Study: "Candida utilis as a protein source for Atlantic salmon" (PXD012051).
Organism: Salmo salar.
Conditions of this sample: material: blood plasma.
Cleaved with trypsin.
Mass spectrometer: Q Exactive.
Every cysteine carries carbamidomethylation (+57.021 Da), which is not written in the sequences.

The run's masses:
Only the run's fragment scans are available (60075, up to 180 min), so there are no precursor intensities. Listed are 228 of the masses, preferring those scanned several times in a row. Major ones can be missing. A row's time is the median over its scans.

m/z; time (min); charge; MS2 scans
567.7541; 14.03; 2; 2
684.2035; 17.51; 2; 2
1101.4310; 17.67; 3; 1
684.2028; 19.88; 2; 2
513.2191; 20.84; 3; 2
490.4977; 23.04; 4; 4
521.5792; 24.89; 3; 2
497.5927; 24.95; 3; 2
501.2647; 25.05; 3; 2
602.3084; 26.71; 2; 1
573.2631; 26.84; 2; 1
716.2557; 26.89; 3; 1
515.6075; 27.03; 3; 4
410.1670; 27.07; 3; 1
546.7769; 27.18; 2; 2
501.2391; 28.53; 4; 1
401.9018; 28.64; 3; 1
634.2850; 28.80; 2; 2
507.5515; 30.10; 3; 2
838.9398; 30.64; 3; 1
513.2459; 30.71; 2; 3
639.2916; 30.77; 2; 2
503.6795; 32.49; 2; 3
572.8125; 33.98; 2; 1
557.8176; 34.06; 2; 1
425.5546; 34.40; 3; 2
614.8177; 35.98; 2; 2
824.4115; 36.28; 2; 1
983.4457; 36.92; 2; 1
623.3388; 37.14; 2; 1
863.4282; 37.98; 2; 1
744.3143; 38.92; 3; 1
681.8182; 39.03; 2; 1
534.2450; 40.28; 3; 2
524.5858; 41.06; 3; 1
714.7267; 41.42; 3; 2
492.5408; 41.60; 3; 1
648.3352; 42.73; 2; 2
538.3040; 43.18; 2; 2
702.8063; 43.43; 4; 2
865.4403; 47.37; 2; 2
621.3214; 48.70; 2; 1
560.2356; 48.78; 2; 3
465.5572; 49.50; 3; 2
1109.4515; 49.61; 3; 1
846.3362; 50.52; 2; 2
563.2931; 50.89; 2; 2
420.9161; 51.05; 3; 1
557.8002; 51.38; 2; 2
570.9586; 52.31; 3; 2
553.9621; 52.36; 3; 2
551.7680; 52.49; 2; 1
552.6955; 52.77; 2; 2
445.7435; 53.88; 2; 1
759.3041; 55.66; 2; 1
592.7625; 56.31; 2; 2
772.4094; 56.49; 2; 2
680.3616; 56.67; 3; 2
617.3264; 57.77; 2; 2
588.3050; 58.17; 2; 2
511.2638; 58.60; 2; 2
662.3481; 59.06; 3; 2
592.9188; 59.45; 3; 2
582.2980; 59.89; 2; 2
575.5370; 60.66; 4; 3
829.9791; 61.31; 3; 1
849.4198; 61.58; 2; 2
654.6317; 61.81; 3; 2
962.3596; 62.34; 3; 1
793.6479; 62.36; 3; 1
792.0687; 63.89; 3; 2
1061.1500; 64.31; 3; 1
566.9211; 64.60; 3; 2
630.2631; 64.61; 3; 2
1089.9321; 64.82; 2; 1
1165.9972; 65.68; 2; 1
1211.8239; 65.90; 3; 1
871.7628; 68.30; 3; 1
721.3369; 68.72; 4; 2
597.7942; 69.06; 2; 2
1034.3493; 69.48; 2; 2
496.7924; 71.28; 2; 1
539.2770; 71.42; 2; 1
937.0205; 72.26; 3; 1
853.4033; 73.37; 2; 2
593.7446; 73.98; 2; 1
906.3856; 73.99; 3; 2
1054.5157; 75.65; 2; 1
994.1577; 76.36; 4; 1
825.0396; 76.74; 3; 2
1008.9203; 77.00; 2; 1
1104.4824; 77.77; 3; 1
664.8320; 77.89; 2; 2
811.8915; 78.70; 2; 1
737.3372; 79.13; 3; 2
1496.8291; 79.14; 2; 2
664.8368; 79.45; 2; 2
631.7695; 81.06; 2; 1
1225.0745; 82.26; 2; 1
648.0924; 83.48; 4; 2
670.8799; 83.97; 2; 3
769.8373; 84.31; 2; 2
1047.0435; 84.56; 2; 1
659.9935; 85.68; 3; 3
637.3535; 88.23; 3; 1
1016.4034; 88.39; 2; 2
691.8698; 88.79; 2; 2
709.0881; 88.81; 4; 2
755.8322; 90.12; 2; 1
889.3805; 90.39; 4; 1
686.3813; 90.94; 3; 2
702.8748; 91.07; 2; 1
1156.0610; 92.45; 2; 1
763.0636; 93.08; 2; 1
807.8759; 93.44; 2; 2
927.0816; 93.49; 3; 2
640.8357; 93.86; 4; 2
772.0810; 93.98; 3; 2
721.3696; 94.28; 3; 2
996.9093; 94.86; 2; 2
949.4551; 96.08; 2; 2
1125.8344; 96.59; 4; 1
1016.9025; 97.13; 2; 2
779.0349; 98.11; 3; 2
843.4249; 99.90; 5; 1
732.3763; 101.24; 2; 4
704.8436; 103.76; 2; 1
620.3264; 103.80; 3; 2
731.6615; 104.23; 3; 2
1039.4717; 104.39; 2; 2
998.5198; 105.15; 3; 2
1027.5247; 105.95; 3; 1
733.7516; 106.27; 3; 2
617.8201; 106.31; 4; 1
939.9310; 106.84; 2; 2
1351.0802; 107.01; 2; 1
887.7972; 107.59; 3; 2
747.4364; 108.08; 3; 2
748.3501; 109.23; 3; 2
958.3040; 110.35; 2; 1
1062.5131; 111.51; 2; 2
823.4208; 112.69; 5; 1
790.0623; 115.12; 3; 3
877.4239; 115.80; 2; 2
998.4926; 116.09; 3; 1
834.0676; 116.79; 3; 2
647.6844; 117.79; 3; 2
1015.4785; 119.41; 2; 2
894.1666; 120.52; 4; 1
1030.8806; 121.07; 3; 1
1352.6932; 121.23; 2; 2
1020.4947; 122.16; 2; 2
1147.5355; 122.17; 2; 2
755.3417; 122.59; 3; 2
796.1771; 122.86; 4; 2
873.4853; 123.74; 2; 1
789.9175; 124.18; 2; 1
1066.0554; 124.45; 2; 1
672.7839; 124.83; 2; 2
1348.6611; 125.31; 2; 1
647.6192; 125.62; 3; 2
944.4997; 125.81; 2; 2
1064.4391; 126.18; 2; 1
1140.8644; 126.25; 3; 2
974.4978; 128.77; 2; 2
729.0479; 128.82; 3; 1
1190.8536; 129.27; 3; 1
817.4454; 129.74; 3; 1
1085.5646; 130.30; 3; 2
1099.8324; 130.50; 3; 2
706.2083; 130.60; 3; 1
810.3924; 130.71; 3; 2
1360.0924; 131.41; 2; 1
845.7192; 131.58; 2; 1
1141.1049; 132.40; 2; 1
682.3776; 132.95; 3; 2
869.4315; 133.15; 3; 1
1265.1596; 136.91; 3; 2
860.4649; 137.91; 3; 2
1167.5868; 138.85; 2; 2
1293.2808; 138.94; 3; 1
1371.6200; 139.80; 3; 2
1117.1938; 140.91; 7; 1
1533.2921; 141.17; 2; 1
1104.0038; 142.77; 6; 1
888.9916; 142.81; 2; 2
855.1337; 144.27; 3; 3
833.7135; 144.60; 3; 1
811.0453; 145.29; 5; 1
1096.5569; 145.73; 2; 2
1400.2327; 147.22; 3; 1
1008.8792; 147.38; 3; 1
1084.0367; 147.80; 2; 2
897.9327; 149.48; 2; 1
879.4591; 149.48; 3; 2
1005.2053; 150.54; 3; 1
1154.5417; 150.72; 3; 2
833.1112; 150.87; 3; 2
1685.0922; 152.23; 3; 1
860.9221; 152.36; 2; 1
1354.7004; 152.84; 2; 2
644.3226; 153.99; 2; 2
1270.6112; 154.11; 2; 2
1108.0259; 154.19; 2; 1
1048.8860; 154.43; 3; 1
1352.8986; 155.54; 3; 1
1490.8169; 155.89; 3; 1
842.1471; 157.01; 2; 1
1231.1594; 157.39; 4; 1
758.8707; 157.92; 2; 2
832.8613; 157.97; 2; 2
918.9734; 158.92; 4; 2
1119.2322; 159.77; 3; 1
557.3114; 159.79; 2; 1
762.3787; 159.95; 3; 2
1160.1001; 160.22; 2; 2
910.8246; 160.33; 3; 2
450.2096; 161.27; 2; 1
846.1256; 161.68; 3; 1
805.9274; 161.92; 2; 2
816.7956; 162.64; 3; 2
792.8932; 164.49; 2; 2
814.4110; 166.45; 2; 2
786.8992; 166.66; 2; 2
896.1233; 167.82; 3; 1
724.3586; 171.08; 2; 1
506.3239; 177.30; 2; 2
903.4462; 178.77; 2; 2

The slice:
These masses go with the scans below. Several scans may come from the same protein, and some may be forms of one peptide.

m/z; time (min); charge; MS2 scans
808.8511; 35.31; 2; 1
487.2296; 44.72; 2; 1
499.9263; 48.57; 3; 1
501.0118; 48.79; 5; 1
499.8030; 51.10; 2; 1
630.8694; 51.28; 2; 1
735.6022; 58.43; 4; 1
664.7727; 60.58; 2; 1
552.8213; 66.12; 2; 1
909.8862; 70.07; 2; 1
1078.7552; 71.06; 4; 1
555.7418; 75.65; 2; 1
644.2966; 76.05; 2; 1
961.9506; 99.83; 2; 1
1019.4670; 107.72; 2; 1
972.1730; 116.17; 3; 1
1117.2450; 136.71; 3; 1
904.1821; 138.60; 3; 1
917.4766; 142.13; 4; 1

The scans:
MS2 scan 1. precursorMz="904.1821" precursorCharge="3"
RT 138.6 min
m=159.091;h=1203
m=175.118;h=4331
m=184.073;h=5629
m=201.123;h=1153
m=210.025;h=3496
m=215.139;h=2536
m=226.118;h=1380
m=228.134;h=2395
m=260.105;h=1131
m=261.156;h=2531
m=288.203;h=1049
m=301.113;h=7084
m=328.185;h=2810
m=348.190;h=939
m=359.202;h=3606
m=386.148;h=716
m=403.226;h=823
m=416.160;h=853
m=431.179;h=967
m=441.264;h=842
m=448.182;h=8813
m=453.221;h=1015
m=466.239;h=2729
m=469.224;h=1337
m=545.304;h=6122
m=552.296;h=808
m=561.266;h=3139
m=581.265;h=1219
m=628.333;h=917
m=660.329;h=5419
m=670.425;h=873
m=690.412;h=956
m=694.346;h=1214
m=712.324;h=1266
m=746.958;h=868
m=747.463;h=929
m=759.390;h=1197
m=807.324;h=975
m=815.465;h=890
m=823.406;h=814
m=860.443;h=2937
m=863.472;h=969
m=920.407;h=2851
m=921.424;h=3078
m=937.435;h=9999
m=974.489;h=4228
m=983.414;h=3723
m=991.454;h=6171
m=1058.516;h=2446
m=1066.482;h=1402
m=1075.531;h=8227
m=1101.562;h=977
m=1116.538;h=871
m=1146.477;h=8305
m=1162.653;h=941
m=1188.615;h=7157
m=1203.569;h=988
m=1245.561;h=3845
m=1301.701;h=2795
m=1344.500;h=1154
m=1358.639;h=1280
Sequence: VDLLKTYKVFSIIITNTVDSVPSR with an M+2 precursor
Reliability: very strong, 99%
Other possibilities: nothing close
Peak annotations: y1 at 175.12; y3 at 359.20; y5 at 545.30; y6 at 660.33; y7 at 759.39; y8 at 860.44; y9 at 974.49; y10 at 1075.53; y11 at 1188.62; y12 at 1301.70; b3 at 328.19; b4 at 441.26; y10-NH3 at 1058.52; b7-H2O at 815.47; FSI internal at 348.19

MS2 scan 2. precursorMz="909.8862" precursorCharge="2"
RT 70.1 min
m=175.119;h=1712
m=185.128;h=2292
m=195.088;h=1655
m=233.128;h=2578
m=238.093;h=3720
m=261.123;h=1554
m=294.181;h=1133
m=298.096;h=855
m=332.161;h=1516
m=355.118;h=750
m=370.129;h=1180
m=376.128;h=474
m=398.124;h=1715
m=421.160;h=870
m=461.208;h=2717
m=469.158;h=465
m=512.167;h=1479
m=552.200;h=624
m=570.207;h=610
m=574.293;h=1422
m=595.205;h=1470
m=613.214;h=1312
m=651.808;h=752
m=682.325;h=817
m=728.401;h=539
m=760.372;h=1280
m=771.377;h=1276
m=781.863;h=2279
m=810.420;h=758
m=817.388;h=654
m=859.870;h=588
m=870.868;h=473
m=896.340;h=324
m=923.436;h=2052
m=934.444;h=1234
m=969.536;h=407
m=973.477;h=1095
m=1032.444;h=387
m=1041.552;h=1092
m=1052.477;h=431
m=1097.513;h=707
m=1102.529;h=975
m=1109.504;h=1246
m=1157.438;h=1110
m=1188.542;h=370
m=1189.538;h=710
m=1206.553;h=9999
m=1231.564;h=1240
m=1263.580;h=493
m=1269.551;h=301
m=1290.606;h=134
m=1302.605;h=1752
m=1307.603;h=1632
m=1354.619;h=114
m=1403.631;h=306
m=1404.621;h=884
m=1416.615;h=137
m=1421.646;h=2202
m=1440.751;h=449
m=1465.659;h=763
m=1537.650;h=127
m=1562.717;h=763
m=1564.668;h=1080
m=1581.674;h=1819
Sequence: (+43.01)-GHCNTPGEYWLGNDR
Reliability: strong, 90%
Other possibilities: nothing close
Peak annotations: y1 at 175.12; y4 at 461.21; y5 at 574.29; y6 at 760.37; y7 at 923.44; y8 at 1052.48; y9 at 1109.50; y10 at 1206.55; y11 at 1307.60; y12 at 1421.65; y13 at 1581.67; y14++ at 859.87; b2 at 238.09; b3 at 398.12; b4 at 512.17; b5 at 613.21; y10-H2O at 1188.54; y12-H2O at 1403.63; y12-NH3 at 1404.62; b5-H2O at 595.21; a3 at 370.13; HC internal at 298.10; CNT internal at 376.13

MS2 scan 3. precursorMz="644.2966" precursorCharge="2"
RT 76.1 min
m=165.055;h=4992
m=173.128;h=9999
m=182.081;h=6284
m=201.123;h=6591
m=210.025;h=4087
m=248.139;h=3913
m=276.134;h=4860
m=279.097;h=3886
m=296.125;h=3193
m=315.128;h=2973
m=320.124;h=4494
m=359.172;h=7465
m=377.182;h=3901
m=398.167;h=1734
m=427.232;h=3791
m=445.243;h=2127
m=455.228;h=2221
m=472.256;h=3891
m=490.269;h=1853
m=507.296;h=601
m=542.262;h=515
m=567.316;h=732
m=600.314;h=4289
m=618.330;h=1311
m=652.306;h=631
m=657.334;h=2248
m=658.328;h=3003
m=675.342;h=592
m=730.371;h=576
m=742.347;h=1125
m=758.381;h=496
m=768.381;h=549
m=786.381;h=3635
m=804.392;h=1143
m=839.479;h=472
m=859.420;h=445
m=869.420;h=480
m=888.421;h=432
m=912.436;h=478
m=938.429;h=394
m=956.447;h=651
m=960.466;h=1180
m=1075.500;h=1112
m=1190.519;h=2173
Sequence: QFTIQGETSNY
Reliability: very strong, 99%
Other possibilities: nothing close
Peak annotations: y1 at 182.08; y2 at 296.13; b2 at 276.13; b3 at 377.18; b4 at 490.27; b5 at 618.33; b6 at 675.34; b7 at 804.39; y2-NH3 at 279.10; b3-H2O at 359.17; b4-H2O at 472.26; b5-H2O at 600.31; b6-H2O at 657.33; b6-NH3 at 658.33; b7-H2O at 786.38; b8-NH3 at 888.42; a2 at 248.14; QGE internal at 315.13

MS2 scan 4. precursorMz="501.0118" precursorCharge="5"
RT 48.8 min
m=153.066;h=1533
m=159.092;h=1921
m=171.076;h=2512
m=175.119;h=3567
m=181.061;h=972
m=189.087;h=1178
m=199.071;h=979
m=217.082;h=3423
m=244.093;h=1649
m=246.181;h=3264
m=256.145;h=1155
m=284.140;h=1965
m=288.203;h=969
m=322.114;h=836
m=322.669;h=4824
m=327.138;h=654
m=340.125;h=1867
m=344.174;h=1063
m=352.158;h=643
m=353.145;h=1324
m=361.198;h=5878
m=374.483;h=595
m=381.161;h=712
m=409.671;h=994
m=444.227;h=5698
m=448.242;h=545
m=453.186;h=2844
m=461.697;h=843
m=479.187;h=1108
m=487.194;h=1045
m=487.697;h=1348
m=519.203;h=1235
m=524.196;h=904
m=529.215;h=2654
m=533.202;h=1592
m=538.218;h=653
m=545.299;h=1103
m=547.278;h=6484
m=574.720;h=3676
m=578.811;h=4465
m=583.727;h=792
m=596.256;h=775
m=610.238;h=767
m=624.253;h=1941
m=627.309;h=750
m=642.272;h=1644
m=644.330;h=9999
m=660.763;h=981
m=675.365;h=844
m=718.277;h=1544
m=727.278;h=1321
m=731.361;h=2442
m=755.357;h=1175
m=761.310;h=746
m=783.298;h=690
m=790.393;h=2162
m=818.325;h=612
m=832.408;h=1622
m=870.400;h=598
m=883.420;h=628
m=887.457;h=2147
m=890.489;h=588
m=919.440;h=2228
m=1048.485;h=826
Sequence: DSHFHHGSCTATDESTSPWWR
Reliability: very strong, 99%
Other possibilities: nothing close
Peak annotations: y1 at 175.12; y2 at 361.20; y3 at 547.28; y4 at 644.33; y4++ at 322.67; y5 at 731.36; y6 at 832.41; y7 at 919.44; y8 at 1048.49; b3 at 340.13; b4 at 487.19; b5 at 624.25; b6 at 761.31; b6++ at 381.16; b7 at 818.33; b7++ at 409.67; b8++ at 453.19; b9++ at 533.20; b10++ at 583.73; b13++ at 727.28; y2-NH3 at 344.17; y4-NH3 at 627.31; b3-H2O at 322.11; b9-H2O++ at 524.20; b10-H2O++ at 574.72; b11-H2O++ at 610.24; b12-H2O++ at 660.76; b13-H2O++ at 718.28; a5 at 596.26; ST-H2O internal at 171.08; ST internal at 189.09; TD-H2O internal at 199.07; TD internal at 217.08; PW-CO internal at 256.15; PW internal at 284.14; immonium W at 159.09

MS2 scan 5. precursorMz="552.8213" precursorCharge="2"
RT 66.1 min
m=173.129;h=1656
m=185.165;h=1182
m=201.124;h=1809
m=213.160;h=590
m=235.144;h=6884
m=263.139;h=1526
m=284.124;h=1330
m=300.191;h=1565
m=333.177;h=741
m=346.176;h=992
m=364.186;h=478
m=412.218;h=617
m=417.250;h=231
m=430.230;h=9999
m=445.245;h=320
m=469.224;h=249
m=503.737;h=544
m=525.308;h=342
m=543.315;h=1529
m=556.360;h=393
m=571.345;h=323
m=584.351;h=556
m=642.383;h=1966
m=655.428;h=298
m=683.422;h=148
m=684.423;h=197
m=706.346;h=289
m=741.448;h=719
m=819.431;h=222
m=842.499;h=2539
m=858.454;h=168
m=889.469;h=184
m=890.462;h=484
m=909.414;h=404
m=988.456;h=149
Sequence: YVTVVLPGEK
Reliability: very strong, 99%
Other possibilities: nothing close
Peak annotations: y3 at 333.18; y4 at 430.23; y5 at 543.32; y6 at 642.38; y7 at 741.45; y8 at 842.50; b2 at 263.14; b3 at 364.19; y4-H2O at 412.22; y5-H2O at 525.31; b3-H2O at 346.18; b4-H2O at 445.25; a2 at 235.14; VT-CO internal at 173.13; VL-CO internal at 185.17; VT internal at 201.12; VL internal at 213.16; PGE internal at 284.12; VTV internal at 300.19

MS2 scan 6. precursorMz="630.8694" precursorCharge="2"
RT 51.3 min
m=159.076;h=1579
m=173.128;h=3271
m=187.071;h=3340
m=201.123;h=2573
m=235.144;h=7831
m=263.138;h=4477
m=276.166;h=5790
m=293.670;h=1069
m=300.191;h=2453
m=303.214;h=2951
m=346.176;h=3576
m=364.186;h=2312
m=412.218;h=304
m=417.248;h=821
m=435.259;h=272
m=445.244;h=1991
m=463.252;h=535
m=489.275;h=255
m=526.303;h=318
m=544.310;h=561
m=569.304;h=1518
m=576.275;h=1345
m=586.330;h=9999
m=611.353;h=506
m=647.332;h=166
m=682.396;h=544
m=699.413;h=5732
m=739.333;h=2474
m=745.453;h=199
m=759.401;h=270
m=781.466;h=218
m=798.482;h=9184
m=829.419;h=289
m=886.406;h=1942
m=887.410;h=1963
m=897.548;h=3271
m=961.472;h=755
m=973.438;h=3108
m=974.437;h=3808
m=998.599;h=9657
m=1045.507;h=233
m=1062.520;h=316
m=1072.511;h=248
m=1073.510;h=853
Against scan 5, the neutral mass is about 156.10 Da heavier. Shared peaks include that scan's b2 and b3. Moved by the same mass: scan 5's y3 to 489.28 (y4 here), y4 to 586.33 (y5 here), y5 to 699.41 (y6 here), y6 to 798.48 (y7 here), y7 to 897.55 (y8 here).
Sequence: YVTVVLPGEKR
Reliability: very strong, 99%
Other possibilities: nothing close
Peak annotations: y2 at 303.21; y4 at 489.28; y5 at 586.33; y5++ at 293.67; y6 at 699.41; y7 at 798.48; y8 at 897.55; y9 at 998.60; b2 at 263.14; b3 at 364.19; b4 at 463.25; y5-NH3 at 569.30; b3-H2O at 346.18; b4-H2O at 445.24; b5-H2O at 544.31; a2 at 235.14; a4 at 435.26; VT-CO internal at 173.13; VT internal at 201.12; VTV internal at 300.19; PGEK internal at 412.22
Likely interfering peptide: GEVSFYNADTR [z=2] - b2 at 187.07; y2 at 276.17; y5 at 576.28; y6 at 739.33; y7 at 886.41; y8 at 973.44

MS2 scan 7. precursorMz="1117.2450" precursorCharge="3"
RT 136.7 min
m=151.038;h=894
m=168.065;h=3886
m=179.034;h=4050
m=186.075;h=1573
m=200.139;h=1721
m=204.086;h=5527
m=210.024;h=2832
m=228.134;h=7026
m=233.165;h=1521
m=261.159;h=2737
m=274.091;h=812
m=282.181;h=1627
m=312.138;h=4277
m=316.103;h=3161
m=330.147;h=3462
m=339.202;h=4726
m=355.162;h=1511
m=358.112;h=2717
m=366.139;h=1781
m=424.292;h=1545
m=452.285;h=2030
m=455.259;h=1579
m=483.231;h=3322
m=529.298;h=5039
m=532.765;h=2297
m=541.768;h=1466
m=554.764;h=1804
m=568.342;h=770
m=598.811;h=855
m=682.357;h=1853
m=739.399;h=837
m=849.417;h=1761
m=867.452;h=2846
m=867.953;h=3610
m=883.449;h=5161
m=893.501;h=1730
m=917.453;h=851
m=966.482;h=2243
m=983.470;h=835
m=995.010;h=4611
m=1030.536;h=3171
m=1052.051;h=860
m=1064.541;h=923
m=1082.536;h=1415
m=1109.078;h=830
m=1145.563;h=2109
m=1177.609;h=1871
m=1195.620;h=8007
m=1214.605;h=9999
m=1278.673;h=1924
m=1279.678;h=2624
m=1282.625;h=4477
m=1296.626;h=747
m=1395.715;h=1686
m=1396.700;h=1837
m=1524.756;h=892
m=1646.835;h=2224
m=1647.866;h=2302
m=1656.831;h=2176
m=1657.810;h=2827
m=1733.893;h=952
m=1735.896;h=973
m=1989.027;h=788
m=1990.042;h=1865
Sequence: KISPTNNQANIVDLHPAQVYSIRMFSYNK with an M+1 precursor
Reliability: very weak, 35%
Other possibilities: anything else (moderate, 65%)
Peak annotations: y2 at 261.16; y9 at 1145.56; b8 at 883.45; b13 at 1395.72

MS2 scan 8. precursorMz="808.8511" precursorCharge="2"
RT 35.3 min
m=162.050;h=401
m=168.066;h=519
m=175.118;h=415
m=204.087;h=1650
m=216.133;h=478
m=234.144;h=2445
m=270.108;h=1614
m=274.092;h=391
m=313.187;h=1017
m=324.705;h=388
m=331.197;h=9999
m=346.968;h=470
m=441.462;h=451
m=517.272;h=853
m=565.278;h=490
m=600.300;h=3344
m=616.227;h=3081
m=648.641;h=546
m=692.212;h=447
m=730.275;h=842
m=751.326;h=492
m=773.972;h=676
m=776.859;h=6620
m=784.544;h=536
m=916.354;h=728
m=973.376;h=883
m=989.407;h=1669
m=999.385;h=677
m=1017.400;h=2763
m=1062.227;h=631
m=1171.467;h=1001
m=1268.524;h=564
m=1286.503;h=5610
Sequence: DRDNDNWTPGDPSK
Reliability: very strong, 99%
Other possibilities: nothing close
Peak annotations: y2 at 234.14; y3 at 331.20; y6 at 600.30; b5 at 616.23; b6 at 730.28; b7 at 916.35; b8 at 1017.40; b10 at 1171.47; b11 at 1286.50; y2-H2O at 216.13; y3-H2O at 313.19; b8-H2O at 999.39; a8 at 989.41; PGD internal at 270.11

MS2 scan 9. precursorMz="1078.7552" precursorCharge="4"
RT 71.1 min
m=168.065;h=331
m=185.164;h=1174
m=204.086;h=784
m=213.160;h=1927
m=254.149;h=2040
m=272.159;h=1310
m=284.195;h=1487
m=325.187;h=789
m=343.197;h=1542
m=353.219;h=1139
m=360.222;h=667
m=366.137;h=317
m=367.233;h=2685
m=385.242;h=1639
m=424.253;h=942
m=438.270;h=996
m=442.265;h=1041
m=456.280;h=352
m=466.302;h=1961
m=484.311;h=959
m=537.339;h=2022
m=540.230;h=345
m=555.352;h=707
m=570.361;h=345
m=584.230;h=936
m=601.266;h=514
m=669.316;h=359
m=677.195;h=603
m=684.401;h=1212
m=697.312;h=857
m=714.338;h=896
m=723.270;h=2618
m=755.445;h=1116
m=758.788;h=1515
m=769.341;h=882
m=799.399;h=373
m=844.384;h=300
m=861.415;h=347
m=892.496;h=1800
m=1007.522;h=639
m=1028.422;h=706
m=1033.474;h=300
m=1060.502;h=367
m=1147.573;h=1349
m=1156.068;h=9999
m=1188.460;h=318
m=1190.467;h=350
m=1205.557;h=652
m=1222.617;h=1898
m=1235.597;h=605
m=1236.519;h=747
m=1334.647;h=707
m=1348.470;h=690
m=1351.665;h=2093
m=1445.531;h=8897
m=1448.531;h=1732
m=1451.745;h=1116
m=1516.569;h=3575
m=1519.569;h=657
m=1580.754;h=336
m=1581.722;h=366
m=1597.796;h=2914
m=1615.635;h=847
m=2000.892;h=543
Sequence: not identified

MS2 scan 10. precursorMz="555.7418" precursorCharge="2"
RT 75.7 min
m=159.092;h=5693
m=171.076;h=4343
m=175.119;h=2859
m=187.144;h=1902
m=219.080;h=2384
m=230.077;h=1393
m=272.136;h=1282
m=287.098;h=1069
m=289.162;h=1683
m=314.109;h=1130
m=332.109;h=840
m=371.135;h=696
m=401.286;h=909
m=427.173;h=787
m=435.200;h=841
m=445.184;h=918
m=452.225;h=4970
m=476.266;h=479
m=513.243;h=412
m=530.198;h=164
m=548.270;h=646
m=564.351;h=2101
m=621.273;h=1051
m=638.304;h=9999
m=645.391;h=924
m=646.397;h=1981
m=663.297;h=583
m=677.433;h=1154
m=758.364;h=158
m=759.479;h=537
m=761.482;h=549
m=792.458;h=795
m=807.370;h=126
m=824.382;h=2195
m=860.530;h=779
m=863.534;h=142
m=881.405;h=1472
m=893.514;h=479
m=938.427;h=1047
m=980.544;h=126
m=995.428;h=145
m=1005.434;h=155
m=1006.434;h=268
Sequence: DGGGWWYNR
Reliability: very strong, 99%
Other possibilities: nothing close
Peak annotations: y1 at 175.12; y2 at 289.16; y3 at 452.23; y4 at 638.30; y5 at 824.38; y6 at 881.41; y7 at 938.43; b3 at 230.08; b4 at 287.10; y2-NH3 at 272.14; y3-NH3 at 435.20; y4-NH3 at 621.27; immonium W at 159.09

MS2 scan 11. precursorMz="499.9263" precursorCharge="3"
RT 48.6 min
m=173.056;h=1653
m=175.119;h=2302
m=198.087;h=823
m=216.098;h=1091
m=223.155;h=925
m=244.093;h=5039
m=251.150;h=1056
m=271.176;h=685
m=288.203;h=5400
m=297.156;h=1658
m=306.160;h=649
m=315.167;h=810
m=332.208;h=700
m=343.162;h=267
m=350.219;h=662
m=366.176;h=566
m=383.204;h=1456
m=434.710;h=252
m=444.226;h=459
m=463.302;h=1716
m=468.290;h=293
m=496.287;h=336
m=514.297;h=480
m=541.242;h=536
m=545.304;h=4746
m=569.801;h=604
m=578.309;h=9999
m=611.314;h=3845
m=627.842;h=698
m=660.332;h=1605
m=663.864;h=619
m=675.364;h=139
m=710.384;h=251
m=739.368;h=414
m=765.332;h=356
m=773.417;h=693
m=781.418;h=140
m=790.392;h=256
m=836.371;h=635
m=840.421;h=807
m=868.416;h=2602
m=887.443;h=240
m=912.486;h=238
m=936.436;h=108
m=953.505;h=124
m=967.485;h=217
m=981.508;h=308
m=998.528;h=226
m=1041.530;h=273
Sequence: GDAVPERLN(+0.98)GAEIR
Reliability: very strong, 99%
Other possibilities: nothing close
Peak annotations: y1 at 175.12; y2 at 288.20; y5 at 545.30; y6 at 660.33; y7 at 773.42; y10++ at 578.31; y11++ at 627.84; b2 at 173.06; b3 at 244.09; b4 at 343.16; y2-NH3 at 271.18; y8-NH3 at 912.49; y9-NH3 at 1041.53; y10-NH3++ at 569.80; b9-NH3 at 936.44; a3 at 216.10; a4 at 315.17; PER internal at 383.20; PERL internal at 496.29; PERLN(+0.98) internal at 611.31

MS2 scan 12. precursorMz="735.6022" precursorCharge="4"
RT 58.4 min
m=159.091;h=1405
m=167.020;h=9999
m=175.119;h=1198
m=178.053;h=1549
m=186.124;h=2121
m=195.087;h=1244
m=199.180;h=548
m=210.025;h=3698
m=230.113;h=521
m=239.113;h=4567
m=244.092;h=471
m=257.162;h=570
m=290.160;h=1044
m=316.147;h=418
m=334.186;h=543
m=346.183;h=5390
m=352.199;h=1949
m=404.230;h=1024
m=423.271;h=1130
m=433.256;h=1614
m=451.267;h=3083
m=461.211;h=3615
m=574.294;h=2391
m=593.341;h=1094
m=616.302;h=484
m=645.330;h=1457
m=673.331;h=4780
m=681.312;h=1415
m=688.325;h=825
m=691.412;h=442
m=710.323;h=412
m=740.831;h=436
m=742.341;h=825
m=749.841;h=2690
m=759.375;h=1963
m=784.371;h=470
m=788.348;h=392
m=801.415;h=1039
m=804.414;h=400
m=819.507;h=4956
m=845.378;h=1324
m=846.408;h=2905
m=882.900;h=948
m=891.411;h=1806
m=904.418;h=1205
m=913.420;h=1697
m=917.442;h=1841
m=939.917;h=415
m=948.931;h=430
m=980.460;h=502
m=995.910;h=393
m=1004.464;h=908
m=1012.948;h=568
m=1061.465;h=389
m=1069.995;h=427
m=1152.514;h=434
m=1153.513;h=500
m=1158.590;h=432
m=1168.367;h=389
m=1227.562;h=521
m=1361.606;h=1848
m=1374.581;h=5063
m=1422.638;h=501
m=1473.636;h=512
Sequence: GKATQSDLIENPWHGYSHASNAIDGNR with an M+1 precursor
Reliability: strong, 85%
Other possibilities: GKATQSDLIEN(+0.98)PWHGYSHASNAIDGNR (very weak, 15%)
The extra dalton could be deamidation or an isotope peak.
Peak annotations for the leading candidate: y1 at 175.12; y3 at 346.18; y4 at 461.21; y5 at 574.29; y6 at 645.33; y7 at 759.38; y8 at 846.41; y9 at 917.44; y13 at 1361.61; y13++ at 681.31; y14++ at 749.84; y16++ at 891.41; y18++ at 1012.95; b2 at 186.12; b3 at 257.16; b7 at 688.33; b8 at 801.42; y7-NH3 at 742.34; y14-H2O++ at 740.83; y16-NH3++ at 882.90; y17-NH3++ at 939.92; immonium W at 159.09

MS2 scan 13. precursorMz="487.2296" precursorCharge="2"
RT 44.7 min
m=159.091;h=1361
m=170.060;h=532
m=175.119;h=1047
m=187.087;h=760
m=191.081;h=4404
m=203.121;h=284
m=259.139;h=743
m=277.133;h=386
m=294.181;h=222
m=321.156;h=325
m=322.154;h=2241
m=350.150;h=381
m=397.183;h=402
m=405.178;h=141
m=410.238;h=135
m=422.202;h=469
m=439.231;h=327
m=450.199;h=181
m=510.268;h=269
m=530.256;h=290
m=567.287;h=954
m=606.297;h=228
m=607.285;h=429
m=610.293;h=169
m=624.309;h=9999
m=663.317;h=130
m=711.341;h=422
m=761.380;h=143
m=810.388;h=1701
Sequence: YWGGAYTR
Reliability: very strong, 99%
Other possibilities: nothing close
Peak annotations: y1 at 175.12; y3 at 439.23; y4 at 510.27; y5 at 567.29; y6 at 624.31; y7 at 810.39; b2 at 350.15; y2-NH3 at 259.14; y3-NH3 at 422.20; y6-H2O at 606.30; y6-NH3 at 607.29; y7-NH3++ at 397.18; a2 at 322.15; immonium W at 159.09

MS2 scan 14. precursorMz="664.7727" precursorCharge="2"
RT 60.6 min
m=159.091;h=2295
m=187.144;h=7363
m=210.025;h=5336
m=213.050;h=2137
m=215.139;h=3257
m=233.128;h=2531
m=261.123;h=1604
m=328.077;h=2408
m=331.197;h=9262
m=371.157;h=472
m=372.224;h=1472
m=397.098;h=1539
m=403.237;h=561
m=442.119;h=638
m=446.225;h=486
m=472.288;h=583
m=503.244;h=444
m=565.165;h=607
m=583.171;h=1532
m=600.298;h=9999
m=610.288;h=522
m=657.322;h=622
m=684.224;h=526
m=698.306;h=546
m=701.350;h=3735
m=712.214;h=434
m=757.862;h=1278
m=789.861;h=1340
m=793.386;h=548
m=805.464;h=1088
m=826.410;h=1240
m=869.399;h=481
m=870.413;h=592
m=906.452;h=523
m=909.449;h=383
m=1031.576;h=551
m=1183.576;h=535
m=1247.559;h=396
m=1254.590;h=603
Compared with scan 8, the neutral mass is about 288.16 Da lighter. Shared peaks include that scan's y3 and y6. Moved by the same mass: scan 8's b5 to 328.08 (b3 here), b6 to 442.12 (b4 here).
Sequence: DN(-17.03)DNWTPGDPSK
Reliability: moderate, 70%
Other possibilities: anything else (very weak, 30%)
Peak annotations: y3 at 331.20; y4 at 446.23; y5 at 503.24; y6 at 600.30; y7 at 701.35; b2 at 213.05; b3 at 328.08; b4 at 442.12; b6-NH3 at 712.21; TPGD internal at 371.16; immonium W at 159.09

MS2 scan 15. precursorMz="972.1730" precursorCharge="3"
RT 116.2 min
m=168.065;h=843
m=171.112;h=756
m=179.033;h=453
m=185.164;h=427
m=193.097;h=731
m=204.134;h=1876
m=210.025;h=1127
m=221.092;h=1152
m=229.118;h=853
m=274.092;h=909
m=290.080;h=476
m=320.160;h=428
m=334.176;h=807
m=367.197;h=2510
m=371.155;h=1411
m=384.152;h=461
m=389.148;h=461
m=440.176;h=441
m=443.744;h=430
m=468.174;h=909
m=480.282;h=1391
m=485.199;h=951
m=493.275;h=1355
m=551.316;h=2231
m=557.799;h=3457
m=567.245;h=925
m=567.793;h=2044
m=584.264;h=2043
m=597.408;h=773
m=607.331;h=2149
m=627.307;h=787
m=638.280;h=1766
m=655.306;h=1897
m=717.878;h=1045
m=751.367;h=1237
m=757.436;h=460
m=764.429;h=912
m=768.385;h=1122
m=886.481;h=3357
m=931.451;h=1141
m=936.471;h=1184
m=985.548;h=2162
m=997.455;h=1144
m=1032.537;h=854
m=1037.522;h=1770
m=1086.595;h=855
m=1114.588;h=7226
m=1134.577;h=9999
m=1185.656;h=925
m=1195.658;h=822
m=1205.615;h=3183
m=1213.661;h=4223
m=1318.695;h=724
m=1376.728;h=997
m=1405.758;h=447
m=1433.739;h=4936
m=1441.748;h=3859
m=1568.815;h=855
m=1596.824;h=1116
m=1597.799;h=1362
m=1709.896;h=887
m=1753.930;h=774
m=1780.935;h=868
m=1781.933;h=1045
Sequence: RLLTLCEVEVYGYLAPTGDNVALYGK
Reliability: very strong, 99%
Other possibilities: nothing close
Peak annotations: y2 at 204.13; y3 at 367.20; y4 at 480.28; y5 at 551.32; y7 at 764.43; y9 at 936.47; y10 at 1037.52; y11 at 1134.58; y11++ at 567.79; y12 at 1205.62; y13 at 1318.70; b5 at 597.41; b6 at 757.44; b7 at 886.48; b7++ at 443.74; b8 at 985.55; b8++ at 493.28; b9 at 1114.59; b9++ at 557.80; b10 at 1213.66; b10++ at 607.33; b11 at 1376.73; b12 at 1433.74; b13 at 1596.82; b14 at 1709.90; b15 at 1780.94; b10-H2O at 1195.66; a9 at 1086.60; a10 at 1185.66; a12 at 1405.76; a13 at 1568.82; VA internal at 171.11; YG-CO internal at 193.10; YG internal at 221.09; EV internal at 229.12; CE internal at 290.08; VYG internal at 320.16; GYL internal at 334.18; PTGD internal at 371.16; YGY internal at 384.15; CEV internal at 389.15; PTGDN internal at 485.20; PTGDNV internal at 584.26; b15 13C at 1781.93

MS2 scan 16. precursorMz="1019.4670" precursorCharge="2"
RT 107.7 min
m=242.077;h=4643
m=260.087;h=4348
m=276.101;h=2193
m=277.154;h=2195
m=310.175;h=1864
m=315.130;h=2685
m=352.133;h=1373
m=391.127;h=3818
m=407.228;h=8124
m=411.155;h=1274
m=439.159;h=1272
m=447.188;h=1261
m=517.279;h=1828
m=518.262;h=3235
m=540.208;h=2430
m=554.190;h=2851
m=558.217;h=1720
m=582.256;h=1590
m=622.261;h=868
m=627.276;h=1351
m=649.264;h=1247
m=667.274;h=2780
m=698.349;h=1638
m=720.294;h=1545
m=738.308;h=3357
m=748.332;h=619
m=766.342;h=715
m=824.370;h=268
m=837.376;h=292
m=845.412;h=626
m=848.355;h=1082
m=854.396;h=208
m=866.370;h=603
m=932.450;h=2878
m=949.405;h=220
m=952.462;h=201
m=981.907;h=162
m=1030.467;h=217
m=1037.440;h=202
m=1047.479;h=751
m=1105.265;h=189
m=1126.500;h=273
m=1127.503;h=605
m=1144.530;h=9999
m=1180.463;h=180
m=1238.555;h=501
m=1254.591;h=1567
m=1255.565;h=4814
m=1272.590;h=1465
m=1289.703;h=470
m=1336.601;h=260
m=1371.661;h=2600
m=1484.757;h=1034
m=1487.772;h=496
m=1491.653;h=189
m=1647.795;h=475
Sequence: DSGMYLVQPDSFYQPYK
Reliability: very strong, 99%
Other possibilities: nothing close
Peak annotations: y2 at 310.18; y3 at 407.23; y5 at 698.35; y6 at 845.41; y7 at 932.45; y8 at 1047.48; y9 at 1144.53; y10 at 1272.59; y11 at 1371.66; y13 at 1647.80; b3 at 260.09; b4 at 391.13; b5 at 554.19; b6 at 667.27; b7 at 766.34; y4-H2O at 517.28; y4-NH3 at 518.26; y9-NH3 at 1127.50; y10-NH3 at 1255.57; b3-H2O at 242.08; b6-H2O at 649.26; b7-H2O at 748.33; SGM internal at 276.10; YL internal at 277.15; GMY internal at 352.13; PDSF internal at 447.19; PDSFYQ internal at 738.31

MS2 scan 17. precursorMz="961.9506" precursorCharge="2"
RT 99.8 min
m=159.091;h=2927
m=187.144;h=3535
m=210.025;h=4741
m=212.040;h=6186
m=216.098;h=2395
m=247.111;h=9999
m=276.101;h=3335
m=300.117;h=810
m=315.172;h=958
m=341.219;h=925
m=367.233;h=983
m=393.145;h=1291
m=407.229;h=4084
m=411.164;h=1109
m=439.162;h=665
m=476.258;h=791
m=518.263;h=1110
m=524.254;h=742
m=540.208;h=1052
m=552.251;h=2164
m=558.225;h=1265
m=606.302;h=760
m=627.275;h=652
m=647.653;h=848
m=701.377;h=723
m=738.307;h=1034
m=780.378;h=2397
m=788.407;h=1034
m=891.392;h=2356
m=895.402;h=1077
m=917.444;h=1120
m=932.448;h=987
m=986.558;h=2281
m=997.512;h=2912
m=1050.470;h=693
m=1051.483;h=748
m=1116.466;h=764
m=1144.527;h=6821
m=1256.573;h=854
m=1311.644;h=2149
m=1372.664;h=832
Compared with scan 16, this peptide measures about 115.03 Da lighter. Shared peaks include scan 16's y3, y7 and y9. Moved by the same mass: scan 16's b4 to 276.10 (b3 here), b5 to 439.16 (b4 here), b6 to 552.25 (b5 here).
Sequence: SGMYLVQPDSFYQPYK
Reliability: strong, 85%
Other possibilities: anything else (very weak, 15%)
Peak annotations: y3 at 407.23; y7 at 932.45; y9 at 1144.53; b3 at 276.10; b4 at 439.16; b5 at 552.25; y4-NH3 at 518.26; a5 at 524.25; PDS internal at 300.12; LVQ internal at 341.22; PDSFYQ internal at 738.31

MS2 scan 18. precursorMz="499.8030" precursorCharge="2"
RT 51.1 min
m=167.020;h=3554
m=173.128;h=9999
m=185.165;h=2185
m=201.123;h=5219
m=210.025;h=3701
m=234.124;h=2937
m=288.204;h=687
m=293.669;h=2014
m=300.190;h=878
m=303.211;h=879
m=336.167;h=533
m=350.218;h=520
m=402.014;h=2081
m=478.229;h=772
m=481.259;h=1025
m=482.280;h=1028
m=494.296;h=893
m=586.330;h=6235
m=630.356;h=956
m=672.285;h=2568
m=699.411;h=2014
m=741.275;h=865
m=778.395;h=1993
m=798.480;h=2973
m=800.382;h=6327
Compared with scan 6, this peptide measures about 262.13 Da lighter. Shared peaks include that scan's y2, y5, y5++, y6 and y7. Moved by the same mass: scan 6's b4 to 201.12 (b2 here).
Sequence: TVVLPGEKR
Reliability: very strong, 98%
Other possibilities: nothing close
Peak annotations: y2 at 303.21; y5 at 586.33; y5++ at 293.67; y6 at 699.41; y7 at 798.48; b2 at 201.12; b3 at 300.19; a2 at 173.13

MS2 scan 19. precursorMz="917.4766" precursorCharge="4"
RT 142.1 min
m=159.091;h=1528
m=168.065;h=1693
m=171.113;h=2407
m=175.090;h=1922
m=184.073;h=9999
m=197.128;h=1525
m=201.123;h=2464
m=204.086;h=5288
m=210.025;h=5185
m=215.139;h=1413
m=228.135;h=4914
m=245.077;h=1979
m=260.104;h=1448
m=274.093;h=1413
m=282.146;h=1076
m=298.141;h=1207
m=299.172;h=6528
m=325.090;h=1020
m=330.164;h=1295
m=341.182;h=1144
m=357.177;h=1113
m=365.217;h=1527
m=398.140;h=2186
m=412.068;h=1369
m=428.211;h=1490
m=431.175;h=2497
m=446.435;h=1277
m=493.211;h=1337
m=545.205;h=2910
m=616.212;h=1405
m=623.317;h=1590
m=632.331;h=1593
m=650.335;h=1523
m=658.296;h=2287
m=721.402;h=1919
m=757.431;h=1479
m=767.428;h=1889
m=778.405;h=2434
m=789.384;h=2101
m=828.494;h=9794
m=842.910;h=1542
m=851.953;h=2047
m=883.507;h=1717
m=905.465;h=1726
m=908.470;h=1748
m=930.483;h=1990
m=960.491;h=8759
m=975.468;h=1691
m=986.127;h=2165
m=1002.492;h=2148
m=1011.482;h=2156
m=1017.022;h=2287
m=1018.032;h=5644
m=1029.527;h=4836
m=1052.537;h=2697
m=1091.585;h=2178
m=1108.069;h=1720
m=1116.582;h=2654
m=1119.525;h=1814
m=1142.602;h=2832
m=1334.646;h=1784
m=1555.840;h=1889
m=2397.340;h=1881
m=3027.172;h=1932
Sequence: no peptide assigned

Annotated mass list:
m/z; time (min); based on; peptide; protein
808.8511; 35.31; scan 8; DRDNDNWTPGDPSK; Fibrinogen beta chain (A0A1S3NAJ7)
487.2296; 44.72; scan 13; YWGGAYTR; Fibrinogen beta chain (A0A1S3NAJ7)
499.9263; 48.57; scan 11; GDAVPERLN(+0.98)GAEIR; Uncharacterized protein isoform X1 (A0A1S3NSH8)
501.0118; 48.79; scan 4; DSHFHHGSCTATDESTSPWWR; Uncharacterized protein isoform X1 (A0A1S3NSH8)
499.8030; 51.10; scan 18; TVVLPGEKR; Uncharacterized protein isoform X1 (A0A1S3NSH8)
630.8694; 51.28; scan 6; YVTVVLPGEKR; Uncharacterized protein isoform X1 (A0A1S3NSH8)
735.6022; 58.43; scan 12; GKATQSDLIENPWHGYSHASNAIDGNR with an M+1 precursor; a variant or close relative of Uncharacterized protein isoform X1 (A0A1S3NSH8)
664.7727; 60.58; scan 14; DN(-17.03)DNWTPGDPSK (uncertain); Fibrinogen beta chain (A0A1S3NAJ7), if the peptide is right
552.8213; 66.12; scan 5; YVTVVLPGEK; Uncharacterized protein isoform X1 (A0A1S3NSH8)
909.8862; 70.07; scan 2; (+43.01)-GHCNTPGEYWLGNDR; Fibrinogen beta chain (A0A1S3NAJ7)
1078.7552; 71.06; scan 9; unknown; -
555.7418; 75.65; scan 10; DGGGWWYNR; Fibrinogen beta chain (A0A1S3NAJ7)
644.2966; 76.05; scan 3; QFTIQGETSNY; Fibrinogen beta chain (A0A1S3NAJ7)
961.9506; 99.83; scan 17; SGMYLVQPDSFYQPYK; Fibrinogen beta chain (A0A1S3NAJ7)
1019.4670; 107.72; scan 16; DSGMYLVQPDSFYQPYK; Fibrinogen beta chain (A0A1S3NAJ7)
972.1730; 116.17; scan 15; RLLTLCEVEVYGYLAPTGDNVALYGK; Uncharacterized protein isoform X1 (A0A1S3NSH8)
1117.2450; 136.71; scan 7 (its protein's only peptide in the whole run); KISPTNNQANIVDLHPAQVYSIRMFSYNK with an M+1 precursor (only a guess); Down syndrome cell adhesion molecule-like protein 1 homolog isoform X1 (A0ABM3FAJ2), if the peptide is right (rests on one peptide)
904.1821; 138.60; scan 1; VDLLKTYKVFSIIITNTVDSVPSR with an M+2 precursor; Uncharacterized protein isoform X1 (A0A1S3NSH8)
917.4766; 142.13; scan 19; unknown; -

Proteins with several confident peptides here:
- Scans 1, 4, 5, 6, 11, 12, 15 and 18: 8 peptides of Uncharacterized protein isoform X1 (LOC106581121, A0A1S3NSH8) or of its close relatives.
- Scans 2, 3, 8, 10, 13, 16 and 17: 7 peptides of Fibrinogen beta chain (LOC106578170, A0A1S3NAJ7). These scans cover residues 247-263, 309-323, 353-363, 404-417, 423-431 and 442-449 of its 486 residues. Scan 14 may belong here too.